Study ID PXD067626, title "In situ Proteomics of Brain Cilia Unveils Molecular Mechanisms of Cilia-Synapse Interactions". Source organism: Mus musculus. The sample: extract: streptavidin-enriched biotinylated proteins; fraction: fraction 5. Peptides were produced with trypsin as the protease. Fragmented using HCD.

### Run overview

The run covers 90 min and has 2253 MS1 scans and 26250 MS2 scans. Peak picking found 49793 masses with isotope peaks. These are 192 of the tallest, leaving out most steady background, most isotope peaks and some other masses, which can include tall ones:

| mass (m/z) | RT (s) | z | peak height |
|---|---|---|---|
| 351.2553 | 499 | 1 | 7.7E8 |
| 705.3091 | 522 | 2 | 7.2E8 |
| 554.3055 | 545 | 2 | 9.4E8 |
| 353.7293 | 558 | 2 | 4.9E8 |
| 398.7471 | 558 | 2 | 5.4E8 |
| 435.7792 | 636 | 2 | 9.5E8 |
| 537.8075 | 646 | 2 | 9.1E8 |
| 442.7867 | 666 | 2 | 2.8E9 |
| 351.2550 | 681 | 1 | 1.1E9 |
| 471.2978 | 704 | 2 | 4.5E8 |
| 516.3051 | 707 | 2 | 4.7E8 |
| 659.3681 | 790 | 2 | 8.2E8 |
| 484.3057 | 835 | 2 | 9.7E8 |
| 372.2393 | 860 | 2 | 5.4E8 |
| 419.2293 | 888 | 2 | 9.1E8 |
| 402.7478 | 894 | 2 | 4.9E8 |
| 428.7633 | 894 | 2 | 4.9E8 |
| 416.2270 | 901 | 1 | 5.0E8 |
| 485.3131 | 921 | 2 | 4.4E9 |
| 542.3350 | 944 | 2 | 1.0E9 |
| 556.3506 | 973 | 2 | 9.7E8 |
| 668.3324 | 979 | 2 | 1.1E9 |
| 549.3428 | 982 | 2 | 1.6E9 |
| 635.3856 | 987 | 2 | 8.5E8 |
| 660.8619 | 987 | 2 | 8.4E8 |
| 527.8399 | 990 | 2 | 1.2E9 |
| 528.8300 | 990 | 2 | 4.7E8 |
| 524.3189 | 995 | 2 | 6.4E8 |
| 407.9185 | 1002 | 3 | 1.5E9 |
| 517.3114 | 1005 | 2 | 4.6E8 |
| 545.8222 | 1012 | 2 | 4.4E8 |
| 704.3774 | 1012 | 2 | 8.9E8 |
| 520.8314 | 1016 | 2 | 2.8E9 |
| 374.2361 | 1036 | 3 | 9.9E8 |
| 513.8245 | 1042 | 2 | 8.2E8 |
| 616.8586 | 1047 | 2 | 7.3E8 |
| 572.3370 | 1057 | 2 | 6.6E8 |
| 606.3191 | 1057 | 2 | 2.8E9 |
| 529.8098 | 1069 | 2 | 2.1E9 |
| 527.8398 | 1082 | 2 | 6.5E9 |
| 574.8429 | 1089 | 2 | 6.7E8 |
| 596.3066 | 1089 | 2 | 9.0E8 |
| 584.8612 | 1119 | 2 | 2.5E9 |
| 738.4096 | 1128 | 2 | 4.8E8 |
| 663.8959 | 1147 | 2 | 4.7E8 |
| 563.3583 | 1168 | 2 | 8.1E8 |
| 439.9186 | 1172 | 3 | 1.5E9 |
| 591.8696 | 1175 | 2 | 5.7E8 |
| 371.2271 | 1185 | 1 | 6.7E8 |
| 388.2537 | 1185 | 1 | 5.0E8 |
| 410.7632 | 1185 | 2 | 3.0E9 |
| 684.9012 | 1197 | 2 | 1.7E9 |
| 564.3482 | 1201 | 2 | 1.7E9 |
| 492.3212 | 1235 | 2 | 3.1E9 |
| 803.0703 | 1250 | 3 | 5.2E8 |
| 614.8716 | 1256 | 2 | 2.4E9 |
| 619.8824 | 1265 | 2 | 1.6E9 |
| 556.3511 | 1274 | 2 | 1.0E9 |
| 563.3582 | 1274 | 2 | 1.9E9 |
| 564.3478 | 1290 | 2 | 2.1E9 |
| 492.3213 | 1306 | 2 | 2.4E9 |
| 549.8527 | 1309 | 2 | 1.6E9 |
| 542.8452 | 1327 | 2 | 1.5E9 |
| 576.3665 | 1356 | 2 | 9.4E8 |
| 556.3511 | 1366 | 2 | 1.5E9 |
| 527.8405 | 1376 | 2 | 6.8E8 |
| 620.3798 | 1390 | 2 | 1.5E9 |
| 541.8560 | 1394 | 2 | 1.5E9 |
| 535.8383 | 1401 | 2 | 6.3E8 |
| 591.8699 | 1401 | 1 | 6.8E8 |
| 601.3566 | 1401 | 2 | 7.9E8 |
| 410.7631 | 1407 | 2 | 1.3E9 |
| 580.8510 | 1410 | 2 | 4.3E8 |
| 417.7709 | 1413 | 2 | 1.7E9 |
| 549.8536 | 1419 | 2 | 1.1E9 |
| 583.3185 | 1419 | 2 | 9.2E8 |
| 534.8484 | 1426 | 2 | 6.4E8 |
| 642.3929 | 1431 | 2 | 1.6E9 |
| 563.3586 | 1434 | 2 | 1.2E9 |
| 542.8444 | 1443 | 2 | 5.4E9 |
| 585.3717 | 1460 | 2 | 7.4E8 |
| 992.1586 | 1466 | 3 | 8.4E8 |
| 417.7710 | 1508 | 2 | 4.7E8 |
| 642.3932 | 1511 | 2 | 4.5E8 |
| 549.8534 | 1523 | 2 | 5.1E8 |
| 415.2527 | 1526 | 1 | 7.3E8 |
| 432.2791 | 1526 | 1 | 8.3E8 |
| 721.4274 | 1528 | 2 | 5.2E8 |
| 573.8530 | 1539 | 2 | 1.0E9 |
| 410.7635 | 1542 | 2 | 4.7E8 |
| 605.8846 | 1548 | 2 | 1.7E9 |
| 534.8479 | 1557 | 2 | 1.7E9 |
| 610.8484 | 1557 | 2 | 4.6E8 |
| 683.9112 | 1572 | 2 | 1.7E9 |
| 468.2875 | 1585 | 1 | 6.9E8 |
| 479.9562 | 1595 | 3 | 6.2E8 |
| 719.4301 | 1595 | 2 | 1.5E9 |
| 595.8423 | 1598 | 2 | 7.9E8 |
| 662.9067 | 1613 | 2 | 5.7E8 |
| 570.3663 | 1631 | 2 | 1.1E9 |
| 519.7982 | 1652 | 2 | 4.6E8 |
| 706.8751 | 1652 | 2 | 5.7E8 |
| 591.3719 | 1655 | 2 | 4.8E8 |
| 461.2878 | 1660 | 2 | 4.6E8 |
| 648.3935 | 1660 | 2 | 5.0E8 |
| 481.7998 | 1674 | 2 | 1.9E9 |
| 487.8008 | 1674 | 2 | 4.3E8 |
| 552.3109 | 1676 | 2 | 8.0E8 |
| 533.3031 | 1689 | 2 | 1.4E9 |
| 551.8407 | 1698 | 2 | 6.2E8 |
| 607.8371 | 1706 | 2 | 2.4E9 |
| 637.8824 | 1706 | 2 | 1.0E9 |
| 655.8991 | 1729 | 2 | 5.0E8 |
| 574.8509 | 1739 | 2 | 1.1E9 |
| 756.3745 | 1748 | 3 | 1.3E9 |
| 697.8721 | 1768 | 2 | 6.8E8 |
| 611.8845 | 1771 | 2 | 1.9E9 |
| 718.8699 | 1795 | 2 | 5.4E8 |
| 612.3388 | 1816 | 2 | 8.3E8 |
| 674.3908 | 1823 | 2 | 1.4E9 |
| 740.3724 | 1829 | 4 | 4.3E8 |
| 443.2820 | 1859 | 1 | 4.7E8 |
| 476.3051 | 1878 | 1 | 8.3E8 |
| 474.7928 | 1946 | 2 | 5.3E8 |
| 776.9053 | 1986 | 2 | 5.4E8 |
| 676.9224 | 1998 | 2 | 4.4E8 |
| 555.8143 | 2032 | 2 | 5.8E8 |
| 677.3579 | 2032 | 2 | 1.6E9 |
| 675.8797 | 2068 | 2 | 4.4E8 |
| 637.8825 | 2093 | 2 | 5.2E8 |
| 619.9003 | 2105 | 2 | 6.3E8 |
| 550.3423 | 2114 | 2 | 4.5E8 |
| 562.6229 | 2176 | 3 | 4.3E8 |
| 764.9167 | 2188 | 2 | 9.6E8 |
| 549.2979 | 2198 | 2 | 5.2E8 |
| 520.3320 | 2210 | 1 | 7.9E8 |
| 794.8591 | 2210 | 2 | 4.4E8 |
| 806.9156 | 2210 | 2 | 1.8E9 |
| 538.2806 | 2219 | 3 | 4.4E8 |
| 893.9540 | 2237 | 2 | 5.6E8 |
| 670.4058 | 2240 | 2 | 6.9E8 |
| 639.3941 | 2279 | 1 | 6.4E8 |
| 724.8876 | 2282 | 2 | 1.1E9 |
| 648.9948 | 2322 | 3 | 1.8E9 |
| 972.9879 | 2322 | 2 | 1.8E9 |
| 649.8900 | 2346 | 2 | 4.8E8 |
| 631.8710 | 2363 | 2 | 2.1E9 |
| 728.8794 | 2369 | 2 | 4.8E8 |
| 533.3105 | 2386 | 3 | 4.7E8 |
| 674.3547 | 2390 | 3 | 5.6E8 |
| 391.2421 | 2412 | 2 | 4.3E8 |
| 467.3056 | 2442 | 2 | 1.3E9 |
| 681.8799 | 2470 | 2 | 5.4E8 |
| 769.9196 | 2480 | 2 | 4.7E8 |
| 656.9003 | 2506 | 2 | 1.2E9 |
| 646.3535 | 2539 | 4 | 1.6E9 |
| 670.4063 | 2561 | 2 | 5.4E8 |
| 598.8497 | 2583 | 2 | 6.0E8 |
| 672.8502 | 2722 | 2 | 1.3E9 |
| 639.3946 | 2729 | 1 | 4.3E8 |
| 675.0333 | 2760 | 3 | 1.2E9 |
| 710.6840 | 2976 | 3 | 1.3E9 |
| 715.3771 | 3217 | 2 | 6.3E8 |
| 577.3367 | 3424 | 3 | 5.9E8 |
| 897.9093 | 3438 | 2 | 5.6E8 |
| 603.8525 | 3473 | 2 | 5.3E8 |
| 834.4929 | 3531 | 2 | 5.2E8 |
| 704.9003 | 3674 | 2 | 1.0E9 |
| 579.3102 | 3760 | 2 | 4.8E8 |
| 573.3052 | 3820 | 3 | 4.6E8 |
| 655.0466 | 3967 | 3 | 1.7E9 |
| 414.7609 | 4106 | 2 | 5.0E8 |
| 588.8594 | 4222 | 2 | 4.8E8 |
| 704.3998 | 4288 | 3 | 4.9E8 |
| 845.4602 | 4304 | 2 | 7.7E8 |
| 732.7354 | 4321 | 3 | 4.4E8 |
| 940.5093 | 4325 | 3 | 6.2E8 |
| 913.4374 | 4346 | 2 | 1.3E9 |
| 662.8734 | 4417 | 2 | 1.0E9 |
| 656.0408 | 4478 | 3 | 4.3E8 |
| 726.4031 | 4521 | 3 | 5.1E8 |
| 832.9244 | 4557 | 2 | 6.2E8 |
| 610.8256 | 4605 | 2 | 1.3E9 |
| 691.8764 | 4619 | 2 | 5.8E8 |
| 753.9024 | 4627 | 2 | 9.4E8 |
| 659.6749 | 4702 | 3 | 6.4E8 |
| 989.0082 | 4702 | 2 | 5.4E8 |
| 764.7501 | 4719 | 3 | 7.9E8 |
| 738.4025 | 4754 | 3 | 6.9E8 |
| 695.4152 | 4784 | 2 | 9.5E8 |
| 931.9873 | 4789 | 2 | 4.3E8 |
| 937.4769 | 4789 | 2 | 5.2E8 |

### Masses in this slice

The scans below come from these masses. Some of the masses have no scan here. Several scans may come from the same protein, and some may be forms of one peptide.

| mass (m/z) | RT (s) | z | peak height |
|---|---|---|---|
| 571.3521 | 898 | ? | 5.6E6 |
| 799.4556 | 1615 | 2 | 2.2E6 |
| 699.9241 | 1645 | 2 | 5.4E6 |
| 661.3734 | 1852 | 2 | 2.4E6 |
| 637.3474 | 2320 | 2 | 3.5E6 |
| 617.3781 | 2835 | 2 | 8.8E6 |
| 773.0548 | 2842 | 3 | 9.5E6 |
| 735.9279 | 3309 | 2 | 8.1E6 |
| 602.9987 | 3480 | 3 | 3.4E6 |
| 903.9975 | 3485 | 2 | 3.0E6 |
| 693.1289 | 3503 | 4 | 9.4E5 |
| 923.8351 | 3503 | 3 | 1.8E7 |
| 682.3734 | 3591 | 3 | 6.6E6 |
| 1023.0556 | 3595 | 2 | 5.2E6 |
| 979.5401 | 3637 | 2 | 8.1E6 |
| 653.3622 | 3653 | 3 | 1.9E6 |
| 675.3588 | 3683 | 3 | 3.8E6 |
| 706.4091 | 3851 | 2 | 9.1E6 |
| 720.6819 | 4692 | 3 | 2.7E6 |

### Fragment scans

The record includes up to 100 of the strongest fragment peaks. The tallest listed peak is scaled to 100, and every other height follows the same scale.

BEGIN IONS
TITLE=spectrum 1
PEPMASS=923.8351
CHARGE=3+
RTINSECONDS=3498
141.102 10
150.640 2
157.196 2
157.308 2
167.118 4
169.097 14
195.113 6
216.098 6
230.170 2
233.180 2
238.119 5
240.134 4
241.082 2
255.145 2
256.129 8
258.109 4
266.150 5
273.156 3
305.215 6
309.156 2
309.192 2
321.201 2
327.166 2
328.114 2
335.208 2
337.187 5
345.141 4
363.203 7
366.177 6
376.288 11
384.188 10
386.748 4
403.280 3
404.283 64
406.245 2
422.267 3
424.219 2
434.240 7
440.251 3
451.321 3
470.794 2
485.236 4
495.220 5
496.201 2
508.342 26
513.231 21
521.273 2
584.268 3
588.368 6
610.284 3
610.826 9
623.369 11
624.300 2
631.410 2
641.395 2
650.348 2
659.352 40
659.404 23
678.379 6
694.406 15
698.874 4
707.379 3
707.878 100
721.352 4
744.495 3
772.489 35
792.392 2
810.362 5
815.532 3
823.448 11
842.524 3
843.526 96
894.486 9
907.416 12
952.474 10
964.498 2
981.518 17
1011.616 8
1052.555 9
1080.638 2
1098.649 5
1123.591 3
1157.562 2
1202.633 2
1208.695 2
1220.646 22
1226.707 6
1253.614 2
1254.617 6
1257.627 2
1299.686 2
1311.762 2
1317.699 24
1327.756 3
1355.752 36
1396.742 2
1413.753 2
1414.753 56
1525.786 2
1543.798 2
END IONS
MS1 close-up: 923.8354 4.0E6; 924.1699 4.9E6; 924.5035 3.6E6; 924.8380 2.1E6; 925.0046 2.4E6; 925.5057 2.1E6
Fragment assignments: {"451.32": "y1 +K[+304.2071]", "508.34": "y2 +G", "623.37": "y3 +D", "694.41": "y4 +A", "823.45": "y5 +E", "894.49": "y6 +A", "981.52": "y7 +S", "1052.56": "y8 +A", "1123.59": "y9 +A", "1220.65": "y10 +P", "610.83": "y10++", "1317.70": "y11 +P", "659.35": "y11++", "1414.75": "y12 +P", "707.88": "y12++", "1543.80": "y13 +E", "404.28": "b1 +[+304.2071]-V", "588.37": "b3 +PS", "659.40": "b4 +A", "772.49": "b5 +L", "843.53": "b6 +A", "1011.62": "b8 +PA", "1098.65": "b9 +S", "1226.71": "b10 +Q", "1355.75": "b11 +E", "964.50": "y7-NH3", "1202.63": "y10-H2O", "1299.69": "y11-H2O", "650.35": "y11-H2O++", "1396.74": "y12-H2O", "698.87": "y12-H2O++", "1525.79": "y13-H2O", "641.40": "b4-H2O", "1080.64": "b9-H2O", "1208.70": "b10-H2O", "376.29": "a1", "631.41": "a4", "744.50": "a5", "815.53": "a6", "1327.76": "a11", "141.10": "internal AP-CO", "167.12": "internal PP-CO", "169.10": "internal AP", "195.11": "internal PP", "216.10": "internal SQ", "238.12": "internal PSA-H2O", "240.13": "internal APA", "256.13": "internal PSA", "258.11": "internal QE", "266.15": "internal PPA", "327.17": "internal APAS", "337.19": "internal PPAA", "345.14": "internal SQE", "363.20": "internal PPPA", "384.19": "internal PASQ", "424.22": "internal PPAAS", "434.24": "internal PPPAA", "440.25": "internal PSALA", "513.23": "internal PASQE", "521.27": "internal PPPAAS", "610.28": "internal PASQEP", "305.22": "intact tag"}
Proposed peptides:
  [+304.2071]-VPSALAPASQEPPPAASAEADGK[+304.2071]	confident
Source protein: Dynamin-1-like protein (Dnm1l, Q8K1M6)

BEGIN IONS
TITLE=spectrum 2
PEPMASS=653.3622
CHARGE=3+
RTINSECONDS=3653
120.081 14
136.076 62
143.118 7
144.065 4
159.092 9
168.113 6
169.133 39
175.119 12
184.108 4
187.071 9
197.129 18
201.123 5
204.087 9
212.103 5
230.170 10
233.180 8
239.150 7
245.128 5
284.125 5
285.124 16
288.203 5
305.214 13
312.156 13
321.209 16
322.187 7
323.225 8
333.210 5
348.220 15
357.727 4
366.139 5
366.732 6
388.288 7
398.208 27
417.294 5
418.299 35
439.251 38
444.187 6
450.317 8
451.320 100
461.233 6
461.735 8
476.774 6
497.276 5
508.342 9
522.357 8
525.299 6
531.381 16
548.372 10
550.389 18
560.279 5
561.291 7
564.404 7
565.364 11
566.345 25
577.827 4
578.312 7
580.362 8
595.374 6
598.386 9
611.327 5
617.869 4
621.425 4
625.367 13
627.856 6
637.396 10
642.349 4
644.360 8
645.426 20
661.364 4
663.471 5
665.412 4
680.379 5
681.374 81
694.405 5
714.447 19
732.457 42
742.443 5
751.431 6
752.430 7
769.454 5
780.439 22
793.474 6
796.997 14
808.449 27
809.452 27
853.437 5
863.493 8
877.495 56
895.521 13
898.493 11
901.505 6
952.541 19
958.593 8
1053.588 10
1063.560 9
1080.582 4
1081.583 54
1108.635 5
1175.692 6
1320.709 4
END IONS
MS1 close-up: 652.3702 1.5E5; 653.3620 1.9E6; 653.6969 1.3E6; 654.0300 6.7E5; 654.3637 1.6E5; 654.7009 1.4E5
Fragment assignments: {"451.32": "y1 +K[+304.2071]", "566.35": "y2 +D", "681.37": "y3 +D", "780.44": "y4 +V", "877.50": "y5 +P", "439.25": "y5++", "1063.56": "y7 +GE", "418.30": "b1 +[+304.2071]-L", "531.38": "b2 +L", "645.43": "b3 +N", "732.46": "b4 +S", "895.52": "b5 +Y", "952.54": "b6 +G", "1081.58": "b7 +E", "714.45": "b4-H2O", "1053.59": "a7", "169.13": "internal PV-CO", "187.07": "internal GE", "197.13": "internal PV", "284.13": "internal GEP", "312.16": "internal PVD", "136.08": "imm(Y)", "305.21": "intact tag"}
Proposed peptides:
  [+304.2071]-LLNSYGEPVDDK[+304.2071]	confident
Source protein: Dynamin-1-like protein (Dnm1l, Q8K1M6)

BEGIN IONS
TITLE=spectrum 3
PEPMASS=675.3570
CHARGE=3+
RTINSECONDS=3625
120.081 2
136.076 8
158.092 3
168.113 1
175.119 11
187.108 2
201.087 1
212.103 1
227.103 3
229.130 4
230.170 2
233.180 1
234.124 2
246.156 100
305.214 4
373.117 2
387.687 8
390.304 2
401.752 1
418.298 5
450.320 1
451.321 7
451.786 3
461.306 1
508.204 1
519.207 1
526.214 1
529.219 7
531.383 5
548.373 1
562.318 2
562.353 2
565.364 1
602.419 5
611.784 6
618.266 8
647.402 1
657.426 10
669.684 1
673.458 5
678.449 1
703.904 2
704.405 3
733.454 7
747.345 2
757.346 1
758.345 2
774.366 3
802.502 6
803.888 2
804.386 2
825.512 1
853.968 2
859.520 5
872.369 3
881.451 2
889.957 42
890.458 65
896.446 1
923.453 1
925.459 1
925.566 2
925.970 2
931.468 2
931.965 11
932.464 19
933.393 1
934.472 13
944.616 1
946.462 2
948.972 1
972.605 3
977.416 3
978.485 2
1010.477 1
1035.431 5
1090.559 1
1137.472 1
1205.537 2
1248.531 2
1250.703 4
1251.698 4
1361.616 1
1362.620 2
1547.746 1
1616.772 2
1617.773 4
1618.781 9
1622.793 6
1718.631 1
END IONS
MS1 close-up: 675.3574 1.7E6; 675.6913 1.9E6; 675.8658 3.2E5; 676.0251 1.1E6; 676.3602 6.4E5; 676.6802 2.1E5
Fragment assignments: {"175.12": "y1 +R", "246.16": "y2 +A", "618.27": "y5 +PC[+57.0215]D", "774.37": "y6 +R", "387.69": "y6++", "611.78": "y10++", "747.35": "y13++ +AAE", "803.89": "y14++ +L", "418.30": "b1 +[+304.2071]-L", "531.38": "b2 +L", "602.42": "b3 +A", "673.46": "b4 +A", "802.50": "b5 +E", "859.52": "b6 +G", "972.61": "b7 +L", "1250.70": "b9 +YD", "703.90": "b10++ +R", "889.96": "b13++ +PC[+57.0215]D", "158.09": "y1-NH3", "229.13": "y2-NH3", "757.35": "y6-NH3", "872.37": "y7-NH3", "1035.43": "y8-NH3", "1205.54": "y10-NH3", "881.45": "b13-NH3++", "390.30": "a1", "944.62": "a7", "669.68": "parent-NH3+++", "201.09": "internal AE", "373.12": "internal PC[+57.0215]D", "529.22": "internal DRPC[+57.0215]", "136.08": "imm(Y)", "305.21": "intact tag", "804.39": "y14++ isotope", "890.46": "b13++ isotope", "1251.70": "b9 isotope"}
Proposed peptides:
  [+304.2071]-LLAAEGLYDRPC[+57.0215]DAR	confident
Source protein: C2 calcium-dependent domain-containing protein 4C (C2cd4c, Q5HZI2)

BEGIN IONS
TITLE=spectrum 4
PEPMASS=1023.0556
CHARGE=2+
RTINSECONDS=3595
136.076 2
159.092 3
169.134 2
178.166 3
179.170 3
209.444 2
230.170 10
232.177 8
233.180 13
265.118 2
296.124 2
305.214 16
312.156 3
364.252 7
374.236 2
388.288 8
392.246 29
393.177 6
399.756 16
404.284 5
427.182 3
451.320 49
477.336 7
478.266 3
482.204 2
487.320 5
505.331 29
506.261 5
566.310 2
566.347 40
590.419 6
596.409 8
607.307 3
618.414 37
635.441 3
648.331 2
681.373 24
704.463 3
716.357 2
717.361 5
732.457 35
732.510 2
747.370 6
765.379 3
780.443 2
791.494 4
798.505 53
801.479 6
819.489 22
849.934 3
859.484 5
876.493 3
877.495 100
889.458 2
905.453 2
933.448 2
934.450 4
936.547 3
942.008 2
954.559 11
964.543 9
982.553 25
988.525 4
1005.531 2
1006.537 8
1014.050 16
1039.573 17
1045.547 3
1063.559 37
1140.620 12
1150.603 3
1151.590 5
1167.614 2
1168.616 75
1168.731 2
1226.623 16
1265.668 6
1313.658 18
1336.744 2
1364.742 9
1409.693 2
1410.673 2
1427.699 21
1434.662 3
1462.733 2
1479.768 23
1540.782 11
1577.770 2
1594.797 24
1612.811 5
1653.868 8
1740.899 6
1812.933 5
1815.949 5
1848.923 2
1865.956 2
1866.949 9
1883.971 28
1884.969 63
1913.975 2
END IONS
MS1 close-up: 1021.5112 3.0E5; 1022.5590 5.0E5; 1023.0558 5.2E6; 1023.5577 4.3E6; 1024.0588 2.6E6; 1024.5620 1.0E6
Relative to scan 2, this peptide measures about 87.03 Da heavier. The peaks in common include that scan's y1, y2, y3, y4, y5 and y7. Shifted by that mass: that scan's b1 to 505.33 (b2 here), b2 to 618.41 (b3 here), b3 to 732.46 (b4 here), b4 to 819.49 (b5 here), b5 to 982.55 (b6 here).
Fragment assignments: {"451.32": "y1 +K[+304.2071]", "566.35": "y2 +D", "681.37": "y3 +D", "780.44": "y4 +V", "877.50": "y5 +P", "1006.54": "y6 +E", "1063.56": "y7 +G", "1226.62": "y8 +Y", "1313.66": "y9 +S", "1427.70": "y10 +N", "1540.78": "y11 +L", "1653.87": "y12 +L", "392.25": "b1 +[+304.2071]-S", "505.33": "b2 +L", "618.41": "b3 +L", "732.46": "b4 +N", "819.49": "b5 +S", "982.55": "b6 +Y", "1039.57": "b7 +G", "1168.62": "b8 +E", "1265.67": "b9 +P", "1364.74": "b10 +V", "1479.77": "b11 +D", "1594.80": "b12 +D", "859.48": "y5-H2O", "988.53": "y6-H2O", "1045.55": "y7-H2O", "648.33": "y9-H2O++", "1409.69": "y10-H2O", "1410.67": "y10-NH3", "487.32": "b2-H2O", "801.48": "b5-H2O", "964.54": "b6-H2O", "1150.60": "b8-H2O", "1151.59": "b8-NH3", "1462.73": "b11-NH3", "1577.77": "b12-NH3", "364.25": "a1", "477.34": "a2", "590.42": "a3", "704.46": "a4", "791.49": "a5", "954.56": "a6", "1140.62": "a8", "1336.74": "a10", "1014.05": "parent-H2O++", "312.16": "internal PVD", "427.18": "internal PVDD", "136.08": "imm(Y)", "305.21": "intact tag"}
Proposed peptides:
  [+304.2071]-SLLNSYGEPVDDK[+304.2071]	confident
Source protein: Dynamin-1-like protein (Dnm1l, Q8K1M6)

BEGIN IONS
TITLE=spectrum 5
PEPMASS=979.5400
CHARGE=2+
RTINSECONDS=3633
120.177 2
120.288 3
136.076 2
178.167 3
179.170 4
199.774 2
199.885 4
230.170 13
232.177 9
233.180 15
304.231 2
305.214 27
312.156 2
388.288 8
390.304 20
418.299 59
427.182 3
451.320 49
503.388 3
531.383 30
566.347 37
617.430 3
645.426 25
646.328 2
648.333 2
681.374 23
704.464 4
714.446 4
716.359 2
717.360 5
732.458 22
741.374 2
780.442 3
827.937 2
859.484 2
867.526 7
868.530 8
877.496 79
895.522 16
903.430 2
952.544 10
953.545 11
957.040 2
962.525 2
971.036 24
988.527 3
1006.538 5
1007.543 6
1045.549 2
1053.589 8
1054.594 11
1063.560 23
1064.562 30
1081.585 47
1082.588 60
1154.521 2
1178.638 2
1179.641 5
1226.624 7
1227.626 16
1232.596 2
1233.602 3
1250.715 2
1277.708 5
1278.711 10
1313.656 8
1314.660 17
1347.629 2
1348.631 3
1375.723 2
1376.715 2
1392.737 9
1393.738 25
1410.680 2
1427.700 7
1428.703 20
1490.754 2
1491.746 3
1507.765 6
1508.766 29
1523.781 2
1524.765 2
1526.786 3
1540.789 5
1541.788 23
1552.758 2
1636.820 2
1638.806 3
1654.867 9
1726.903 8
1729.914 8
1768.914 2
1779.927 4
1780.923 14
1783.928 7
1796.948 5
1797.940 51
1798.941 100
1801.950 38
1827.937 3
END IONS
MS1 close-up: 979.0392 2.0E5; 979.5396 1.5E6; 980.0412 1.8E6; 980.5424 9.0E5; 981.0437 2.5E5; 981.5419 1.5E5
The same neutral mass as scan 2, at another charge and at about the same time. The peaks in common include that scan's b6, b7, y1, y2, y3, y4, y5 and y7.
Fragment assignments: {"451.32": "y1 +K[+304.2071]", "566.35": "y2 +D", "681.37": "y3 +D", "780.44": "y4 +V", "877.50": "y5 +P", "1006.54": "y6 +E", "1063.56": "y7 +G", "1226.62": "y8 +Y", "1313.66": "y9 +S", "1427.70": "y10 +N", "1540.79": "y11 +L", "418.30": "b1 +[+304.2071]-L", "531.38": "b2 +L", "645.43": "b3 +N", "732.46": "b4 +S", "895.52": "b5 +Y", "952.54": "b6 +G", "1081.59": "b7 +E", "1178.64": "b8 +P", "1277.71": "b9 +V", "1392.74": "b10 +D", "1507.77": "b11 +D", "859.48": "y5-H2O", "988.53": "y6-H2O", "1045.55": "y7-H2O", "1410.68": "y10-NH3", "714.45": "b4-H2O", "1064.56": "b7-NH3", "390.30": "a1", "503.39": "a2", "617.43": "a3", "704.46": "a4", "867.53": "a5", "1053.59": "a7", "971.04": "parent-NH3++", "312.16": "internal PVD", "427.18": "internal PVDD", "136.08": "imm(Y)", "305.21": "intact tag", "868.53": "a5 isotope", "953.55": "b6 isotope", "1007.54": "y6 isotope", "1082.59": "b7 isotope"}
Proposed peptides:
  [+304.2071]-LLNSYGEPVDDK[+304.2071]	confident
Source protein: Dynamin-1-like protein (Dnm1l, Q8K1M6)

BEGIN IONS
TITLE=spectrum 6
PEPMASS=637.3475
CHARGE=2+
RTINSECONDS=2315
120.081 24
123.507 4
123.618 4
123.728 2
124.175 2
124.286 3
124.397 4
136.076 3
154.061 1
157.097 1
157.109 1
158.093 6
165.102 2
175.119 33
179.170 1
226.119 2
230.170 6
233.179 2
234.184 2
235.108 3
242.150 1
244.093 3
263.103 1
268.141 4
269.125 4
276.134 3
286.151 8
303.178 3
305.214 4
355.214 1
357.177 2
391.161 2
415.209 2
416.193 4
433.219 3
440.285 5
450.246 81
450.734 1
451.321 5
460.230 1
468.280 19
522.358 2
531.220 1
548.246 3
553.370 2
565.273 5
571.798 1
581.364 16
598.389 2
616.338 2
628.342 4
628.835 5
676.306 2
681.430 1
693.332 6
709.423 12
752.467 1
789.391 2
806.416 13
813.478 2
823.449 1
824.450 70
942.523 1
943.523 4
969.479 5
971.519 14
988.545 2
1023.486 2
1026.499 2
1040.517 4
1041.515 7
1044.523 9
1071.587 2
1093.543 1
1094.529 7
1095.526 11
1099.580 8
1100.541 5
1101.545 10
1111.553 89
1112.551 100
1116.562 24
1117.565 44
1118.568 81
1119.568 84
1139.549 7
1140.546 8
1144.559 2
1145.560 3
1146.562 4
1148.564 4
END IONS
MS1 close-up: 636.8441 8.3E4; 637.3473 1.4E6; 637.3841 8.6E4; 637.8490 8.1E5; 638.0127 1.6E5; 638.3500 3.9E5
Fragment assignments: {"175.12": "y1 +R", "303.18": "y2 +Q", "450.25": "y3 +F", "565.27": "y4 +D", "693.33": "y5 +Q", "806.42": "y6 +I", "468.28": "b1 +[+304.2071]-Y", "581.36": "b2 +I", "709.42": "b3 +Q", "824.45": "b4 +D", "971.52": "b5 +F", "1099.58": "b6 +Q", "157.11": "y1-H2O", "158.09": "y1-NH3", "286.15": "y2-NH3", "433.22": "y3-NH3", "548.25": "y4-NH3", "676.31": "y5-NH3", "789.39": "y6-NH3", "440.29": "a1", "553.37": "a2", "681.43": "a3", "943.52": "a5", "1071.59": "a6", "628.34": "parent-H2O++", "628.84": "parent-NH3++", "357.18": "internal IQD", "391.16": "internal QDF", "120.08": "imm(F)", "136.08": "imm(Y)", "305.21": "intact tag"}
Proposed peptides:
  [+304.2071]-YIQDFQR	fairly confident
Source protein: Nucleolar transcription factor 1 (Ubtf, P25976) (or a close relative)

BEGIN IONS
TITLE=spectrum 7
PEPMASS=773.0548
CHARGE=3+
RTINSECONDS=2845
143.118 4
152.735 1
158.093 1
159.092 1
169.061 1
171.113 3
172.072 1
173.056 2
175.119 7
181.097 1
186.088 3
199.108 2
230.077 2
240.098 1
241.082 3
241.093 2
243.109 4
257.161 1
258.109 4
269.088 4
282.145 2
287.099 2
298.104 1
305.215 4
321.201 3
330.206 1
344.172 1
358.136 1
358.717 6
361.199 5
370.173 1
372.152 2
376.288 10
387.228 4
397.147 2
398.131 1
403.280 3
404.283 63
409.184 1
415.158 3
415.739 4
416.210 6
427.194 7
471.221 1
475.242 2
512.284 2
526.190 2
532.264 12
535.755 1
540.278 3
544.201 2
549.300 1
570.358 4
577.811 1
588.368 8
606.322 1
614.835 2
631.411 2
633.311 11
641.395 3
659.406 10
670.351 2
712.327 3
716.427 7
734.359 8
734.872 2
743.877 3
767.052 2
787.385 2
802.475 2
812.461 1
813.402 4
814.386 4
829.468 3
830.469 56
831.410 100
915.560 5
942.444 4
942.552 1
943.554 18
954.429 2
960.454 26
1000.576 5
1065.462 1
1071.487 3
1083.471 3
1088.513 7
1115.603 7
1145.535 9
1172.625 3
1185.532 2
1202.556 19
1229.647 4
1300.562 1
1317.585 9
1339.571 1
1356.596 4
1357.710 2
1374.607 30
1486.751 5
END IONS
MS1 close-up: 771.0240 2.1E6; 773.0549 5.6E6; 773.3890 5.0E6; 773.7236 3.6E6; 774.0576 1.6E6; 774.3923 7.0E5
Fragment assignments: {"175.12": "y1 +R", "361.20": "y2 +W", "475.24": "y3 +N", "532.26": "y4 +G", "633.31": "y5 +T", "734.36": "y6 +T", "831.41": "y7 +P", "416.21": "y7++", "960.45": "y8 +E", "1088.51": "y9 +Q", "1145.54": "y10 +G", "1202.56": "y11 +G", "1317.59": "y12 +D", "1374.61": "y13 +G", "404.28": "b1 +[+304.2071]-V", "588.37": "b3 +PS", "659.41": "b4 +A", "716.43": "b5 +G", "830.47": "b7 +GG", "943.55": "b8 +I", "1000.58": "b9 +G", "1115.60": "b10 +D", "1172.63": "b11 +G", "1229.65": "b12 +G", "1357.71": "b13 +Q", "1486.75": "b14 +E", "158.09": "y1-NH3", "344.17": "y2-NH3", "813.40": "y7-H2O", "814.39": "y7-NH3", "942.44": "y8-H2O", "1071.49": "y9-NH3", "535.76": "y9-H2O++", "1185.53": "y11-NH3", "1300.56": "y12-NH3", "1356.60": "y13-H2O", "570.36": "b3-H2O", "641.40": "b4-H2O", "812.46": "b7-H2O", "376.29": "a1", "631.41": "a4", "802.48": "a7", "915.56": "a8", "767.05": "parent-H2O+++", "143.12": "internal GI-CO", "171.11": "internal GI", "172.07": "internal GN", "173.06": "internal GD", "181.10": "internal PT-H2O", "186.09": "internal GQ", "199.11": "internal PT", "230.08": "internal GDG", "240.10": "internal QE-H2O", "243.11": "internal GGQ", "258.11": "internal QE", "287.10": "internal GDGG", "358.14": "internal DGGQ", "370.17": "internal PSAGG", "372.15": "internal GGQE", "427.19": "internal PSAGGG", "471.22": "internal PTTGN", "159.09": "imm(W)", "305.22": "intact tag"}
Proposed peptides:
  [+304.2071]-VPSAGGGIGDGGQEPTTGNWR	confident
Source protein: Dynamin-1-like protein (Dnm1l, Q8K1M6)

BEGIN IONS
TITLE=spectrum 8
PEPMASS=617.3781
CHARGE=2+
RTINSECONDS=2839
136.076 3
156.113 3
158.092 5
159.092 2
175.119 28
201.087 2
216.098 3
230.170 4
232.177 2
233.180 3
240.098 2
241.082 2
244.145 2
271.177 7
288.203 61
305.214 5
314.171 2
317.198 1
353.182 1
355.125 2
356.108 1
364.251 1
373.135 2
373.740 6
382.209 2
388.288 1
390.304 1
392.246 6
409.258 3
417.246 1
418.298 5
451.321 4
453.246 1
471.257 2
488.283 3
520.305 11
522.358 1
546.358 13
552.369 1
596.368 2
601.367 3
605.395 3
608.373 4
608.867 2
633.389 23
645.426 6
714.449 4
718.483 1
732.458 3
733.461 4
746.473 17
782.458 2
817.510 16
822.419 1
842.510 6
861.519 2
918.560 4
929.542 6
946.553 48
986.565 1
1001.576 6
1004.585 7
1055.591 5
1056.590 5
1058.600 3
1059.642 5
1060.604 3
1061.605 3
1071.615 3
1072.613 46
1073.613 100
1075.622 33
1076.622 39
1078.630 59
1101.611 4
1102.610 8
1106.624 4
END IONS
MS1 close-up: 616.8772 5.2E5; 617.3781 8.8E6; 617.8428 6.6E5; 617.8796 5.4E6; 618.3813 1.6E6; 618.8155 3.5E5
Fragment assignments: {"175.12": "y1 +R", "288.20": "y2 +I", "417.25": "y3 +E", "488.28": "y4 +A", "601.37": "y5 +I", "714.45": "y6 +I", "842.51": "y7 +Q", "392.25": "b1 +[+304.2071]-S", "520.31": "b2 +Q", "633.39": "b3 +I", "746.47": "b4 +I", "817.51": "b5 +A", "946.55": "b6 +E", "1059.64": "b7 +I", "158.09": "y1-NH3", "271.18": "y2-NH3", "471.26": "y4-NH3", "364.25": "a1", "605.40": "a3", "718.48": "a4", "918.56": "a6", "608.37": "parent-H2O++", "608.87": "parent-NH3++", "314.17": "internal IAE", "305.21": "intact tag"}
Proposed peptides:
  [+304.2071]-SQIIAEIR	confident
Source protein: Dynamin-1-like protein (Dnm1l, Q8K1M6)

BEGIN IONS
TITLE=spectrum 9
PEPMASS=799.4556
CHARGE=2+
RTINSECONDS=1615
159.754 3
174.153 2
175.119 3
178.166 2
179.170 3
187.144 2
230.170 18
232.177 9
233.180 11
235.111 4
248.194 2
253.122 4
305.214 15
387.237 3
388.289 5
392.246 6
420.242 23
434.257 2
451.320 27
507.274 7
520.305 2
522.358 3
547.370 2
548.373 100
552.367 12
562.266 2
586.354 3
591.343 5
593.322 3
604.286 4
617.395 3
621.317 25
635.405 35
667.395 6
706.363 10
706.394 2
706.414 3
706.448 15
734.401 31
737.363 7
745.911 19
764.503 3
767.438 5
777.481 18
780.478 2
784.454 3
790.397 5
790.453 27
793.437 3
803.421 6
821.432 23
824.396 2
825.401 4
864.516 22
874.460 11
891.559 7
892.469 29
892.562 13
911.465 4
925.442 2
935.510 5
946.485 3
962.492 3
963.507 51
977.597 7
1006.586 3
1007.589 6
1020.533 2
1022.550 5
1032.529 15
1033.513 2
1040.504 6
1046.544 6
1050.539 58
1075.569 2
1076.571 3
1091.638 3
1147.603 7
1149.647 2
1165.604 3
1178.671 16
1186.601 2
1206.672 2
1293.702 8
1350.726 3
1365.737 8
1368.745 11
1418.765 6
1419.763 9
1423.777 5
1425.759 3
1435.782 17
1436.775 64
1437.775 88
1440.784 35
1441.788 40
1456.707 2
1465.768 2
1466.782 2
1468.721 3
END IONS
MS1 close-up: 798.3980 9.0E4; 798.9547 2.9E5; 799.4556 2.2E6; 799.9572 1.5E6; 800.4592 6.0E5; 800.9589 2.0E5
Fragment assignments: {"451.32": "y1 +K[+304.2071]", "548.37": "y2 +P", "635.41": "y3 +S", "706.45": "y4 +A", "777.48": "y5 +A", "864.52": "y6 +S", "977.60": "y7 +L", "1091.64": "y8 +N", "1178.67": "y9 +S", "420.24": "b1 +[+304.2071]-D", "507.27": "b2 +S", "621.32": "b3 +N", "734.40": "b4 +L", "821.43": "b5 +S", "892.47": "b6 +A", "963.51": "b7 +A", "1050.54": "b8 +S", "617.40": "y3-H2O", "604.29": "b3-NH3", "803.42": "b5-H2O", "874.46": "b6-H2O", "946.49": "b7-NH3", "1032.53": "b8-H2O", "1033.51": "b8-NH3", "392.25": "a1", "593.32": "a3", "793.44": "a5", "935.51": "a7", "1022.55": "a8", "790.45": "parent-H2O++", "305.21": "intact tag"}
Proposed peptides:
  [+304.2071]-DSNLSAASPK[+304.2071]	confident
Source protein: Anillin (Anln, Q8K298)

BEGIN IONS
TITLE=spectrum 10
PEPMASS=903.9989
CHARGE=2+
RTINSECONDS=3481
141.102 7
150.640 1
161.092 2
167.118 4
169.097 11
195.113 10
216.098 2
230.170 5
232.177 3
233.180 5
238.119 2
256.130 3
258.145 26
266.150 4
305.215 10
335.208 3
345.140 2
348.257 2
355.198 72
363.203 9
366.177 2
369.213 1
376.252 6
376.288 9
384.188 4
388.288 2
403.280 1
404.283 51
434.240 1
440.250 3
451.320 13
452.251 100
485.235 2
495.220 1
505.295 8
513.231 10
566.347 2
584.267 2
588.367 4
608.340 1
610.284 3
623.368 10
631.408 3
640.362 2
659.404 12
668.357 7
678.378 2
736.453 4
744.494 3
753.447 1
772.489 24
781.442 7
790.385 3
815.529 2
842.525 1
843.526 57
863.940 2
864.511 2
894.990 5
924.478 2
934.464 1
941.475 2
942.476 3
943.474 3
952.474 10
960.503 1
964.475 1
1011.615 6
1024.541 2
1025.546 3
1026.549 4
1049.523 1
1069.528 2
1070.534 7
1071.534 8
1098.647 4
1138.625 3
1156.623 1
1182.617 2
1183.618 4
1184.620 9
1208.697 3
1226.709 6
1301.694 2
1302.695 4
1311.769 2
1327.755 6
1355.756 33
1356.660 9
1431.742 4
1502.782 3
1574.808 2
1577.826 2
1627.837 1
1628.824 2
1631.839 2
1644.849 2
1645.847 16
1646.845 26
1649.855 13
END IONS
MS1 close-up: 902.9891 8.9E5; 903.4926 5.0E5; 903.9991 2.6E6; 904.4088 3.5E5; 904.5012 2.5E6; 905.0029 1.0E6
Relative to scan 1, this peptide measures about 962.50 Da lighter. The peaks in common include scan 1's b3, b4, b5, b6, b8, b9, b10 and b11. Moved by the same mass: scan 1's y9 to 161.09 (y2 here), y10 to 258.15 (y3 here), y11 to 355.20 (y4 here), y12 to 452.25 (y5 here).
Fragment assignments: {"161.09": "y2 +AA", "258.15": "y3 +P", "355.20": "y4 +P", "452.25": "y5 +P", "964.48": "y10", "404.28": "b1 +[+304.2071]-V", "588.37": "b3 +PS", "659.40": "b4 +A", "772.49": "b5 +L", "843.53": "b6 +A", "1011.62": "b8 +PA", "1098.65": "b9 +S", "1226.71": "b10 +Q", "1355.76": "b11 +E", "1208.70": "b10-H2O", "376.29": "a1", "631.41": "a4", "744.49": "a5", "815.53": "a6", "1327.76": "a11", "894.99": "parent-H2O++", "141.10": "internal AP-CO", "167.12": "internal PP-CO", "169.10": "internal AP", "195.11": "internal PP", "216.10": "internal SQ", "238.12": "internal PSA-H2O", "256.13": "internal PSA", "266.15": "internal PPA", "345.14": "internal SQE", "363.20": "internal PPPA", "369.21": "internal PSAL", "384.19": "internal PASQ", "440.25": "internal PSALA", "513.23": "internal PASQE", "610.28": "internal PASQEP", "305.22": "intact tag"}
Proposed peptides:
  [+304.2071]-VPSALAPASQEPPPAA	confident
Source protein: Dynamin-1-like protein (Dnm1l, Q8K1M6)

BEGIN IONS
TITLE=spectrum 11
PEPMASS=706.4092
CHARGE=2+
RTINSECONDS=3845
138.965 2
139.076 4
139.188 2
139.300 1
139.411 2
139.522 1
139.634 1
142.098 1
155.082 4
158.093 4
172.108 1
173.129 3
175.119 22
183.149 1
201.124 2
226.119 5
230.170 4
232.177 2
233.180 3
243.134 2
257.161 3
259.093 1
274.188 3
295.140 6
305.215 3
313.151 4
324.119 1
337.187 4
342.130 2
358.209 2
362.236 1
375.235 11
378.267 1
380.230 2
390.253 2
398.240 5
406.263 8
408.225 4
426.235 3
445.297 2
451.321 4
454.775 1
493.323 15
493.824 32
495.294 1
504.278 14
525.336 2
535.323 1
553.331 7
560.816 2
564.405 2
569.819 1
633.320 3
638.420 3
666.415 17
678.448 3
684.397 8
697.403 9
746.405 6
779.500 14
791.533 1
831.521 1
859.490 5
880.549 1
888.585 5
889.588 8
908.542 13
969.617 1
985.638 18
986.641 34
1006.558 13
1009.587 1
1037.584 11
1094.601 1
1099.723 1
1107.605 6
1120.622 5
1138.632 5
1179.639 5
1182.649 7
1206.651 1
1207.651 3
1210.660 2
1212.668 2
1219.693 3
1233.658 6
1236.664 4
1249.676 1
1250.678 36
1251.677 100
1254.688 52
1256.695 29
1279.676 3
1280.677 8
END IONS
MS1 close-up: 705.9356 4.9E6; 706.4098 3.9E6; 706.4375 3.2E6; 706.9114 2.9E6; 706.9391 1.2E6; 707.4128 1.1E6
Fragment assignments: {"175.12": "y1 +R", "274.19": "y2 +V", "375.24": "y3 +T", "504.28": "y4 +E", "633.32": "y5 +E", "746.41": "y6 +I", "859.49": "y7 +I", "1006.56": "y8 +F", "406.26": "b1 +[+304.2071]-T", "553.33": "b2 +F", "666.42": "b3 +I", "779.50": "b4 +I", "908.54": "b5 +E", "1037.58": "b6 +E", "1138.63": "b7 +T", "158.09": "y1-NH3", "257.16": "y2-NH3", "358.21": "y3-NH3", "535.32": "b2-H2O", "1120.62": "b7-H2O", "1219.69": "b8-H2O", "378.27": "a1", "525.34": "a2", "638.42": "a3", "880.55": "a5", "1009.59": "a6", "697.40": "parent-H2O++", "305.22": "intact tag"}
Proposed peptides:
  [+304.2071]-TFIIEETVR	confident
Source protein: Voltage-gated potassium channel subunit beta-1 (Kcnab2, A0A571BEM7)

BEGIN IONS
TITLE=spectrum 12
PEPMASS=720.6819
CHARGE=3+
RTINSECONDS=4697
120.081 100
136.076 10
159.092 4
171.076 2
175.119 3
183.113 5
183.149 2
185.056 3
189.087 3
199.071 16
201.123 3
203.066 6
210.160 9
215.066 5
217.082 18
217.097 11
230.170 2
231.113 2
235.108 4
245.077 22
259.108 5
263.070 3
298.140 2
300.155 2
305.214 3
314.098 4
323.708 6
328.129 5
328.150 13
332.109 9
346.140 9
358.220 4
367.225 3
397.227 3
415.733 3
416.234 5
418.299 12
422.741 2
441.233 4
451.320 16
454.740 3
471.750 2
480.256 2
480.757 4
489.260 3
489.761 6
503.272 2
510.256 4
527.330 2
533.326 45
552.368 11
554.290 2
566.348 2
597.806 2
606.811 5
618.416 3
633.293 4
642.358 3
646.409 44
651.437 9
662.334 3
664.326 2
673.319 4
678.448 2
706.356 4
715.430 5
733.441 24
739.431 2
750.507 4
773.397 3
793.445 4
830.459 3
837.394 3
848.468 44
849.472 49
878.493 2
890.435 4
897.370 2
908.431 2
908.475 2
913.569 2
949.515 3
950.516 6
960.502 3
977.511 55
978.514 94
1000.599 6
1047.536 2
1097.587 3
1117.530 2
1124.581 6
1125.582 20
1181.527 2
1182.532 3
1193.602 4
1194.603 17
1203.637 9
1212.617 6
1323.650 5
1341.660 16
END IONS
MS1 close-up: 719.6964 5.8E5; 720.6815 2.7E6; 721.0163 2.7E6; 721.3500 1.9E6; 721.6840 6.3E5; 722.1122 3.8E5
Fragment assignments: {"175.12": "y1 +R", "706.36": "y6", "837.39": "y7 +M", "908.43": "y8 +A", "1181.53": "y11 +GTD", "418.30": "b1 +[+304.2071]-L", "533.33": "b2 +D", "646.41": "b3 +L", "793.45": "b4 +M[+15.9949]", "908.48": "b5 +D", "1323.65": "b10", "527.33": "y5-CH4SO", "642.36": "y6-CH4SO", "773.40": "y7-CH4SO", "1117.53": "y11-CH4SO", "618.42": "a3", "305.21": "intact tag", "1182.53": "y11 isotope"}
Proposed peptides:
  [+304.2071]-LDLM[+15.9949]DAGTDAMDVLM[+15.9949]GR	fairly confident
Source protein: Dynamin-1-like protein (Dnm1l, Q8K1M6)

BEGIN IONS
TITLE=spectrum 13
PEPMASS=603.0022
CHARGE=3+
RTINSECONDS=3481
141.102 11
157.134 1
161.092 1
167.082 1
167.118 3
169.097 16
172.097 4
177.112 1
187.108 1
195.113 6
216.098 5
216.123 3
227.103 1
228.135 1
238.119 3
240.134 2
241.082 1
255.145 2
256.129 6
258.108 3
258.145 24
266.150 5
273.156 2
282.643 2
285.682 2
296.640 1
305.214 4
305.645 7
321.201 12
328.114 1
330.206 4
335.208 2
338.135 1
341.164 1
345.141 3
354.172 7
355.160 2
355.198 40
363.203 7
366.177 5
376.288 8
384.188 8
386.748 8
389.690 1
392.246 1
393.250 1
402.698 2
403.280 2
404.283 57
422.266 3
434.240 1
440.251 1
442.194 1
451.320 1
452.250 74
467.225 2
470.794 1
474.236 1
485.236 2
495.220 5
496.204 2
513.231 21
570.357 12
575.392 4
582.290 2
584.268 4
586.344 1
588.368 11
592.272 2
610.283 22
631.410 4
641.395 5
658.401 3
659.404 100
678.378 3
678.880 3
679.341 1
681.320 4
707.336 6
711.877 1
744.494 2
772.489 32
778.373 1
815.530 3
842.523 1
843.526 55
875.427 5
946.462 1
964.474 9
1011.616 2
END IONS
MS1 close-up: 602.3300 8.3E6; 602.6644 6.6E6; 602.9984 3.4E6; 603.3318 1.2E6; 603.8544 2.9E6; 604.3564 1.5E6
Same neutral mass as scan 10, at another charge and at about the same time. Recurring here: scan 10's b5, b6, b8, y2, y3, y4, y5 and y10.
Fragment assignments: {"161.09": "y2 +AA", "258.15": "y3 +P", "355.20": "y4 +P", "452.25": "y5 +P", "964.47": "y10", "404.28": "b1 +[+304.2071]-V", "588.37": "b3 +PS", "659.40": "b4 +A", "772.49": "b5 +L", "843.53": "b6 +A", "1011.62": "b8 +PA", "240.13": "y3-H2O", "778.37": "y8-H2O", "946.46": "y10-H2O", "570.36": "b3-H2O", "641.40": "b4-H2O", "376.29": "a1", "631.41": "a4", "744.49": "a5", "815.53": "a6", "141.10": "internal AP-CO", "167.12": "internal PP-CO", "169.10": "internal AP", "195.11": "internal PP", "216.10": "internal SQ", "227.10": "internal EP", "238.12": "internal PSA-H2O", "256.13": "internal PSA", "258.11": "internal QE", "266.15": "internal PPA", "345.14": "internal SQE", "355.16": "internal QEP", "363.20": "internal PPPA", "384.19": "internal PASQ", "440.25": "internal PSALA", "442.19": "internal SQEP", "513.23": "internal PASQE", "610.28": "internal PASQEP", "305.21": "intact tag"}
Proposed peptides:
  [+304.2071]-VPSALAPASQEPPPAA	confident
Source protein: Dynamin-1-like protein (Dnm1l, Q8K1M6)

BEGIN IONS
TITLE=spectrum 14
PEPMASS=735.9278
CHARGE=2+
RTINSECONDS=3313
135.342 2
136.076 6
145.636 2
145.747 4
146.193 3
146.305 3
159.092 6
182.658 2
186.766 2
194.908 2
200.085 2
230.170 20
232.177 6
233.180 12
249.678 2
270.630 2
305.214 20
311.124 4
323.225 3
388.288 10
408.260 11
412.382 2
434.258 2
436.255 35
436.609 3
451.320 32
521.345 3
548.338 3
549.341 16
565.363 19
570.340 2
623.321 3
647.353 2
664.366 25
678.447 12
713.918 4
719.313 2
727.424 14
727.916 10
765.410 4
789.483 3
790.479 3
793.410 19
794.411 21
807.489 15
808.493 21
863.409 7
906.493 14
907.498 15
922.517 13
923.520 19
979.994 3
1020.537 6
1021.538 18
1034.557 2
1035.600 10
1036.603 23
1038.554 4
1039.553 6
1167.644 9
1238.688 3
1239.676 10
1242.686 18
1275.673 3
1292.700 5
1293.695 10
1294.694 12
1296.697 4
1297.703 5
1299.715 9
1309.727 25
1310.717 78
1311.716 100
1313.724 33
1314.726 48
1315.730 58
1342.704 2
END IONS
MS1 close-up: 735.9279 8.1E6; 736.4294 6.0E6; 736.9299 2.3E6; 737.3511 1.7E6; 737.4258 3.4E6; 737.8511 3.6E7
Fragment assignments: {"451.32": "y1 +K[+304.2071]", "565.36": "y2 +N", "678.45": "y3 +L", "807.49": "y4 +E", "922.52": "y5 +D", "1035.60": "y6 +I", "436.26": "b1 +[+304.2071]-M", "549.34": "b2 +I", "664.37": "b3 +D", "793.41": "b4 +E", "906.49": "b5 +L", "1020.54": "b6 +N", "548.34": "y2-NH3", "789.48": "y4-H2O", "408.26": "a1", "521.35": "a2", "765.41": "a4", "305.21": "intact tag", "907.50": "b5 isotope"}
Proposed peptides:
  [+304.2071]-MIDELNK[+304.2071]	confident
Source protein: Phosphatase and actin regulator 1 (Phactr1, Q2M3X8) (or a close relative)

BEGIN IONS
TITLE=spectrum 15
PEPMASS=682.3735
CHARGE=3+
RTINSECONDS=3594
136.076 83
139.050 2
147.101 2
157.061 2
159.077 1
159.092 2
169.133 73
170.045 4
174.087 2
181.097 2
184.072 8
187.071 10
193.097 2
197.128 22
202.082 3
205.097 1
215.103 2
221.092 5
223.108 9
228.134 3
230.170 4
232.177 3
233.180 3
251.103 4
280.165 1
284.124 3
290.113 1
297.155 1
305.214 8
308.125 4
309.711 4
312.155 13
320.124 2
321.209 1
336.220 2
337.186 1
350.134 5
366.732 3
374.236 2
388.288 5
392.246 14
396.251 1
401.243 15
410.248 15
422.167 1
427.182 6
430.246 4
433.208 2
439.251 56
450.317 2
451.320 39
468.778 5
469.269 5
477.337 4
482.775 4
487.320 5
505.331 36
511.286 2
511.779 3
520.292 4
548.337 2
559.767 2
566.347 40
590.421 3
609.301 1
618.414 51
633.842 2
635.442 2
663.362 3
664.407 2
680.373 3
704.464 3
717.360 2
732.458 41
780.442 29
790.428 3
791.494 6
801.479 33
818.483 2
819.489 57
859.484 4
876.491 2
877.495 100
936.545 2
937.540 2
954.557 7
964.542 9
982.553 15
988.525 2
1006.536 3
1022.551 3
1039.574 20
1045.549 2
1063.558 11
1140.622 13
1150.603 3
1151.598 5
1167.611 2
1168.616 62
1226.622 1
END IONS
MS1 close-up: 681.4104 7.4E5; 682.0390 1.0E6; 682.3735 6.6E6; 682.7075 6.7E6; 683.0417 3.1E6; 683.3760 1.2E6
The same neutral mass as scan 4, in a different charge state and at about the same time. Shared peaks include scan 4's b8, y1, y2, y4, y5, y6, y7 and y8.
Fragment assignments: {"451.32": "y1 +K[+304.2071]", "566.35": "y2 +D", "780.44": "y4 +VD", "877.50": "y5 +P", "439.25": "y5++", "1006.54": "y6 +E", "1063.56": "y7 +G", "1226.62": "y8 +Y", "392.25": "b1 +[+304.2071]-S", "505.33": "b2 +L", "618.41": "b3 +L", "732.46": "b4 +N", "819.49": "b5 +S", "982.55": "b6 +Y", "1039.57": "b7 +G", "1168.62": "b8 +E", "548.34": "y2-H2O", "663.36": "y3-H2O", "859.48": "y5-H2O", "430.25": "y5-H2O++", "988.53": "y6-H2O", "1045.55": "y7-H2O", "487.32": "b2-H2O", "801.48": "b5-H2O", "964.54": "b6-H2O", "1022.55": "b7-NH3", "1150.60": "b8-H2O", "1151.60": "b8-NH3", "477.34": "a2", "590.42": "a3", "704.46": "a4", "791.49": "a5", "954.56": "a6", "1140.62": "a8", "159.08": "internal GE-CO", "169.13": "internal PV-CO", "174.09": "internal NS-CO", "184.07": "internal NS-H2O", "187.07": "internal GE", "193.10": "internal YG-CO", "197.13": "internal PV", "202.08": "internal NS", "215.10": "internal VD", "221.09": "internal YG", "223.11": "internal SY-CO", "228.13": "internal LN", "251.10": "internal SY", "284.12": "internal GEP", "290.11": "internal SYG-H2O", "308.13": "internal SYG", "312.16": "internal PVD", "350.13": "internal YGE", "422.17": "internal NSYG", "427.18": "internal PVDD", "136.08": "imm(Y)", "305.21": "intact tag"}
Proposed peptides:
  [+304.2071]-SLLNSYGEPVDDK[+304.2071]	confident
Source protein: Dynamin-1-like protein (Dnm1l, Q8K1M6)

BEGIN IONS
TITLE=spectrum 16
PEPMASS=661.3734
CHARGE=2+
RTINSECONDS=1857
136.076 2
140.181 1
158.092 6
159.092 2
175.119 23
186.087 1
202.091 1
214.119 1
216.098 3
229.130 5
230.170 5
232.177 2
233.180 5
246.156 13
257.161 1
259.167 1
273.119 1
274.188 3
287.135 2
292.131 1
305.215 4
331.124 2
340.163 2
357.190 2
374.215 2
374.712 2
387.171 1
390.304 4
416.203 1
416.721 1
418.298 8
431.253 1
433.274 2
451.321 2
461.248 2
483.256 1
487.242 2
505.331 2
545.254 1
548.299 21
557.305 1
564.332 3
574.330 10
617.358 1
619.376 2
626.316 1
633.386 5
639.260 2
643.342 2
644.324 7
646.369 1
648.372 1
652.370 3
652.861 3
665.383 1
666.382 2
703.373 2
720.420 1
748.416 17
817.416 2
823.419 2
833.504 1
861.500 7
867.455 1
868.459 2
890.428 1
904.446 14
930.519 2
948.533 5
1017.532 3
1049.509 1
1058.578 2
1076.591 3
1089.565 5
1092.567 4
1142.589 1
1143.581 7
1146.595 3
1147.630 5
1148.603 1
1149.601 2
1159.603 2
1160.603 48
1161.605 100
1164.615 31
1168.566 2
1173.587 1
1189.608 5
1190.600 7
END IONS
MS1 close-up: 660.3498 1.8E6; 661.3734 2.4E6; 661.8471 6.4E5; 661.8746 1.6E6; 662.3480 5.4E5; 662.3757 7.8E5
Fragment assignments: {"175.12": "y1 +R", "246.16": "y2 +A", "374.22": "y3 +Q", "461.25": "y4 +S", "574.33": "y5 +L", "703.37": "y6 +E", "817.42": "y7 +N", "904.45": "y8 +S", "418.30": "b1 +[+304.2071]-L", "505.33": "b2 +S", "619.38": "b3 +N", "748.42": "b4 +E", "861.50": "b5 +L", "948.53": "b6 +S", "1076.59": "b7 +Q", "1147.63": "b8 +A", "158.09": "y1-NH3", "229.13": "y2-NH3", "357.19": "y3-NH3", "557.31": "y5-NH3", "930.52": "b6-H2O", "1058.58": "b7-H2O", "390.30": "a1", "720.42": "a4", "833.50": "a5", "652.37": "parent-H2O++", "652.86": "parent-NH3++", "287.14": "internal SQA", "331.12": "internal SNE", "305.22": "intact tag"}
Proposed peptides:
  [+304.2071]-LSNELSQAR	confident
Source protein: Ezrin (Ezr, P26040)

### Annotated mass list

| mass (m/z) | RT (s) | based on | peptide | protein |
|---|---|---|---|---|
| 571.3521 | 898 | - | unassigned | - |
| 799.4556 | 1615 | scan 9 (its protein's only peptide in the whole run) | [+304.2071]-DSNLSAASPK[+304.2071] | Anln (rests on one peptide) |
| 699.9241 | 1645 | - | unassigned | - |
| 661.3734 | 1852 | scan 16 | [+304.2071]-LSNELSQAR | Ezr |
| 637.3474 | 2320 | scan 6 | [+304.2071]-YIQDFQR | Ubtf (or a close relative) |
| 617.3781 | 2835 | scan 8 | [+304.2071]-SQIIAEIR | Dnm1l |
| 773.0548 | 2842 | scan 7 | [+304.2071]-VPSAGGGIGDGGQEPTTGNWR | Dnm1l |
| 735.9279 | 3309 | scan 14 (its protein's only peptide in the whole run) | [+304.2071]-MIDELNK[+304.2071] | Phactr1 (or a close relative) (rests on one peptide) |
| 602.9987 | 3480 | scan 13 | [+304.2071]-VPSALAPASQEPPPAA | Dnm1l |
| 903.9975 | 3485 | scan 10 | [+304.2071]-VPSALAPASQEPPPAA | Dnm1l |
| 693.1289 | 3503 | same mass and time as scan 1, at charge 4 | [+304.2071]-VPSALAPASQEPPPAASAEADGK[+304.2071] | Dnm1l |
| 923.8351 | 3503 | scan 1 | [+304.2071]-VPSALAPASQEPPPAASAEADGK[+304.2071] | Dnm1l |
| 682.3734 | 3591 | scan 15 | [+304.2071]-SLLNSYGEPVDDK[+304.2071] | Dnm1l |
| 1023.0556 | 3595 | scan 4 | [+304.2071]-SLLNSYGEPVDDK[+304.2071] | Dnm1l |
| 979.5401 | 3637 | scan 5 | [+304.2071]-LLNSYGEPVDDK[+304.2071] | Dnm1l |
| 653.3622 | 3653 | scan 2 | [+304.2071]-LLNSYGEPVDDK[+304.2071] | Dnm1l |
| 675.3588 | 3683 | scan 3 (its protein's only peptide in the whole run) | [+304.2071]-LLAAEGLYDRPC[+57.0215]DAR | C2cd4c (rests on one peptide) |
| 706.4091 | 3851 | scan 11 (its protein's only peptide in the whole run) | [+304.2071]-TFIIEETVR | Kcnab2 (rests on one peptide) |
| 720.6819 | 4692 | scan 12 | [+304.2071]-LDLM[+15.9949]DAGTDAMDVLM[+15.9949]GR | Dnm1l |

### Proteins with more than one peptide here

- Scans 1, 2, 4, 5, 7, 8, 10, 12, 13 and 15: 7 peptides of Dynamin-1-like protein (Dnm1l, Q8K1M6). These scans cover residues 217-233, 317-329, 536-558, 570-590 and 724-731 of its 736 residues.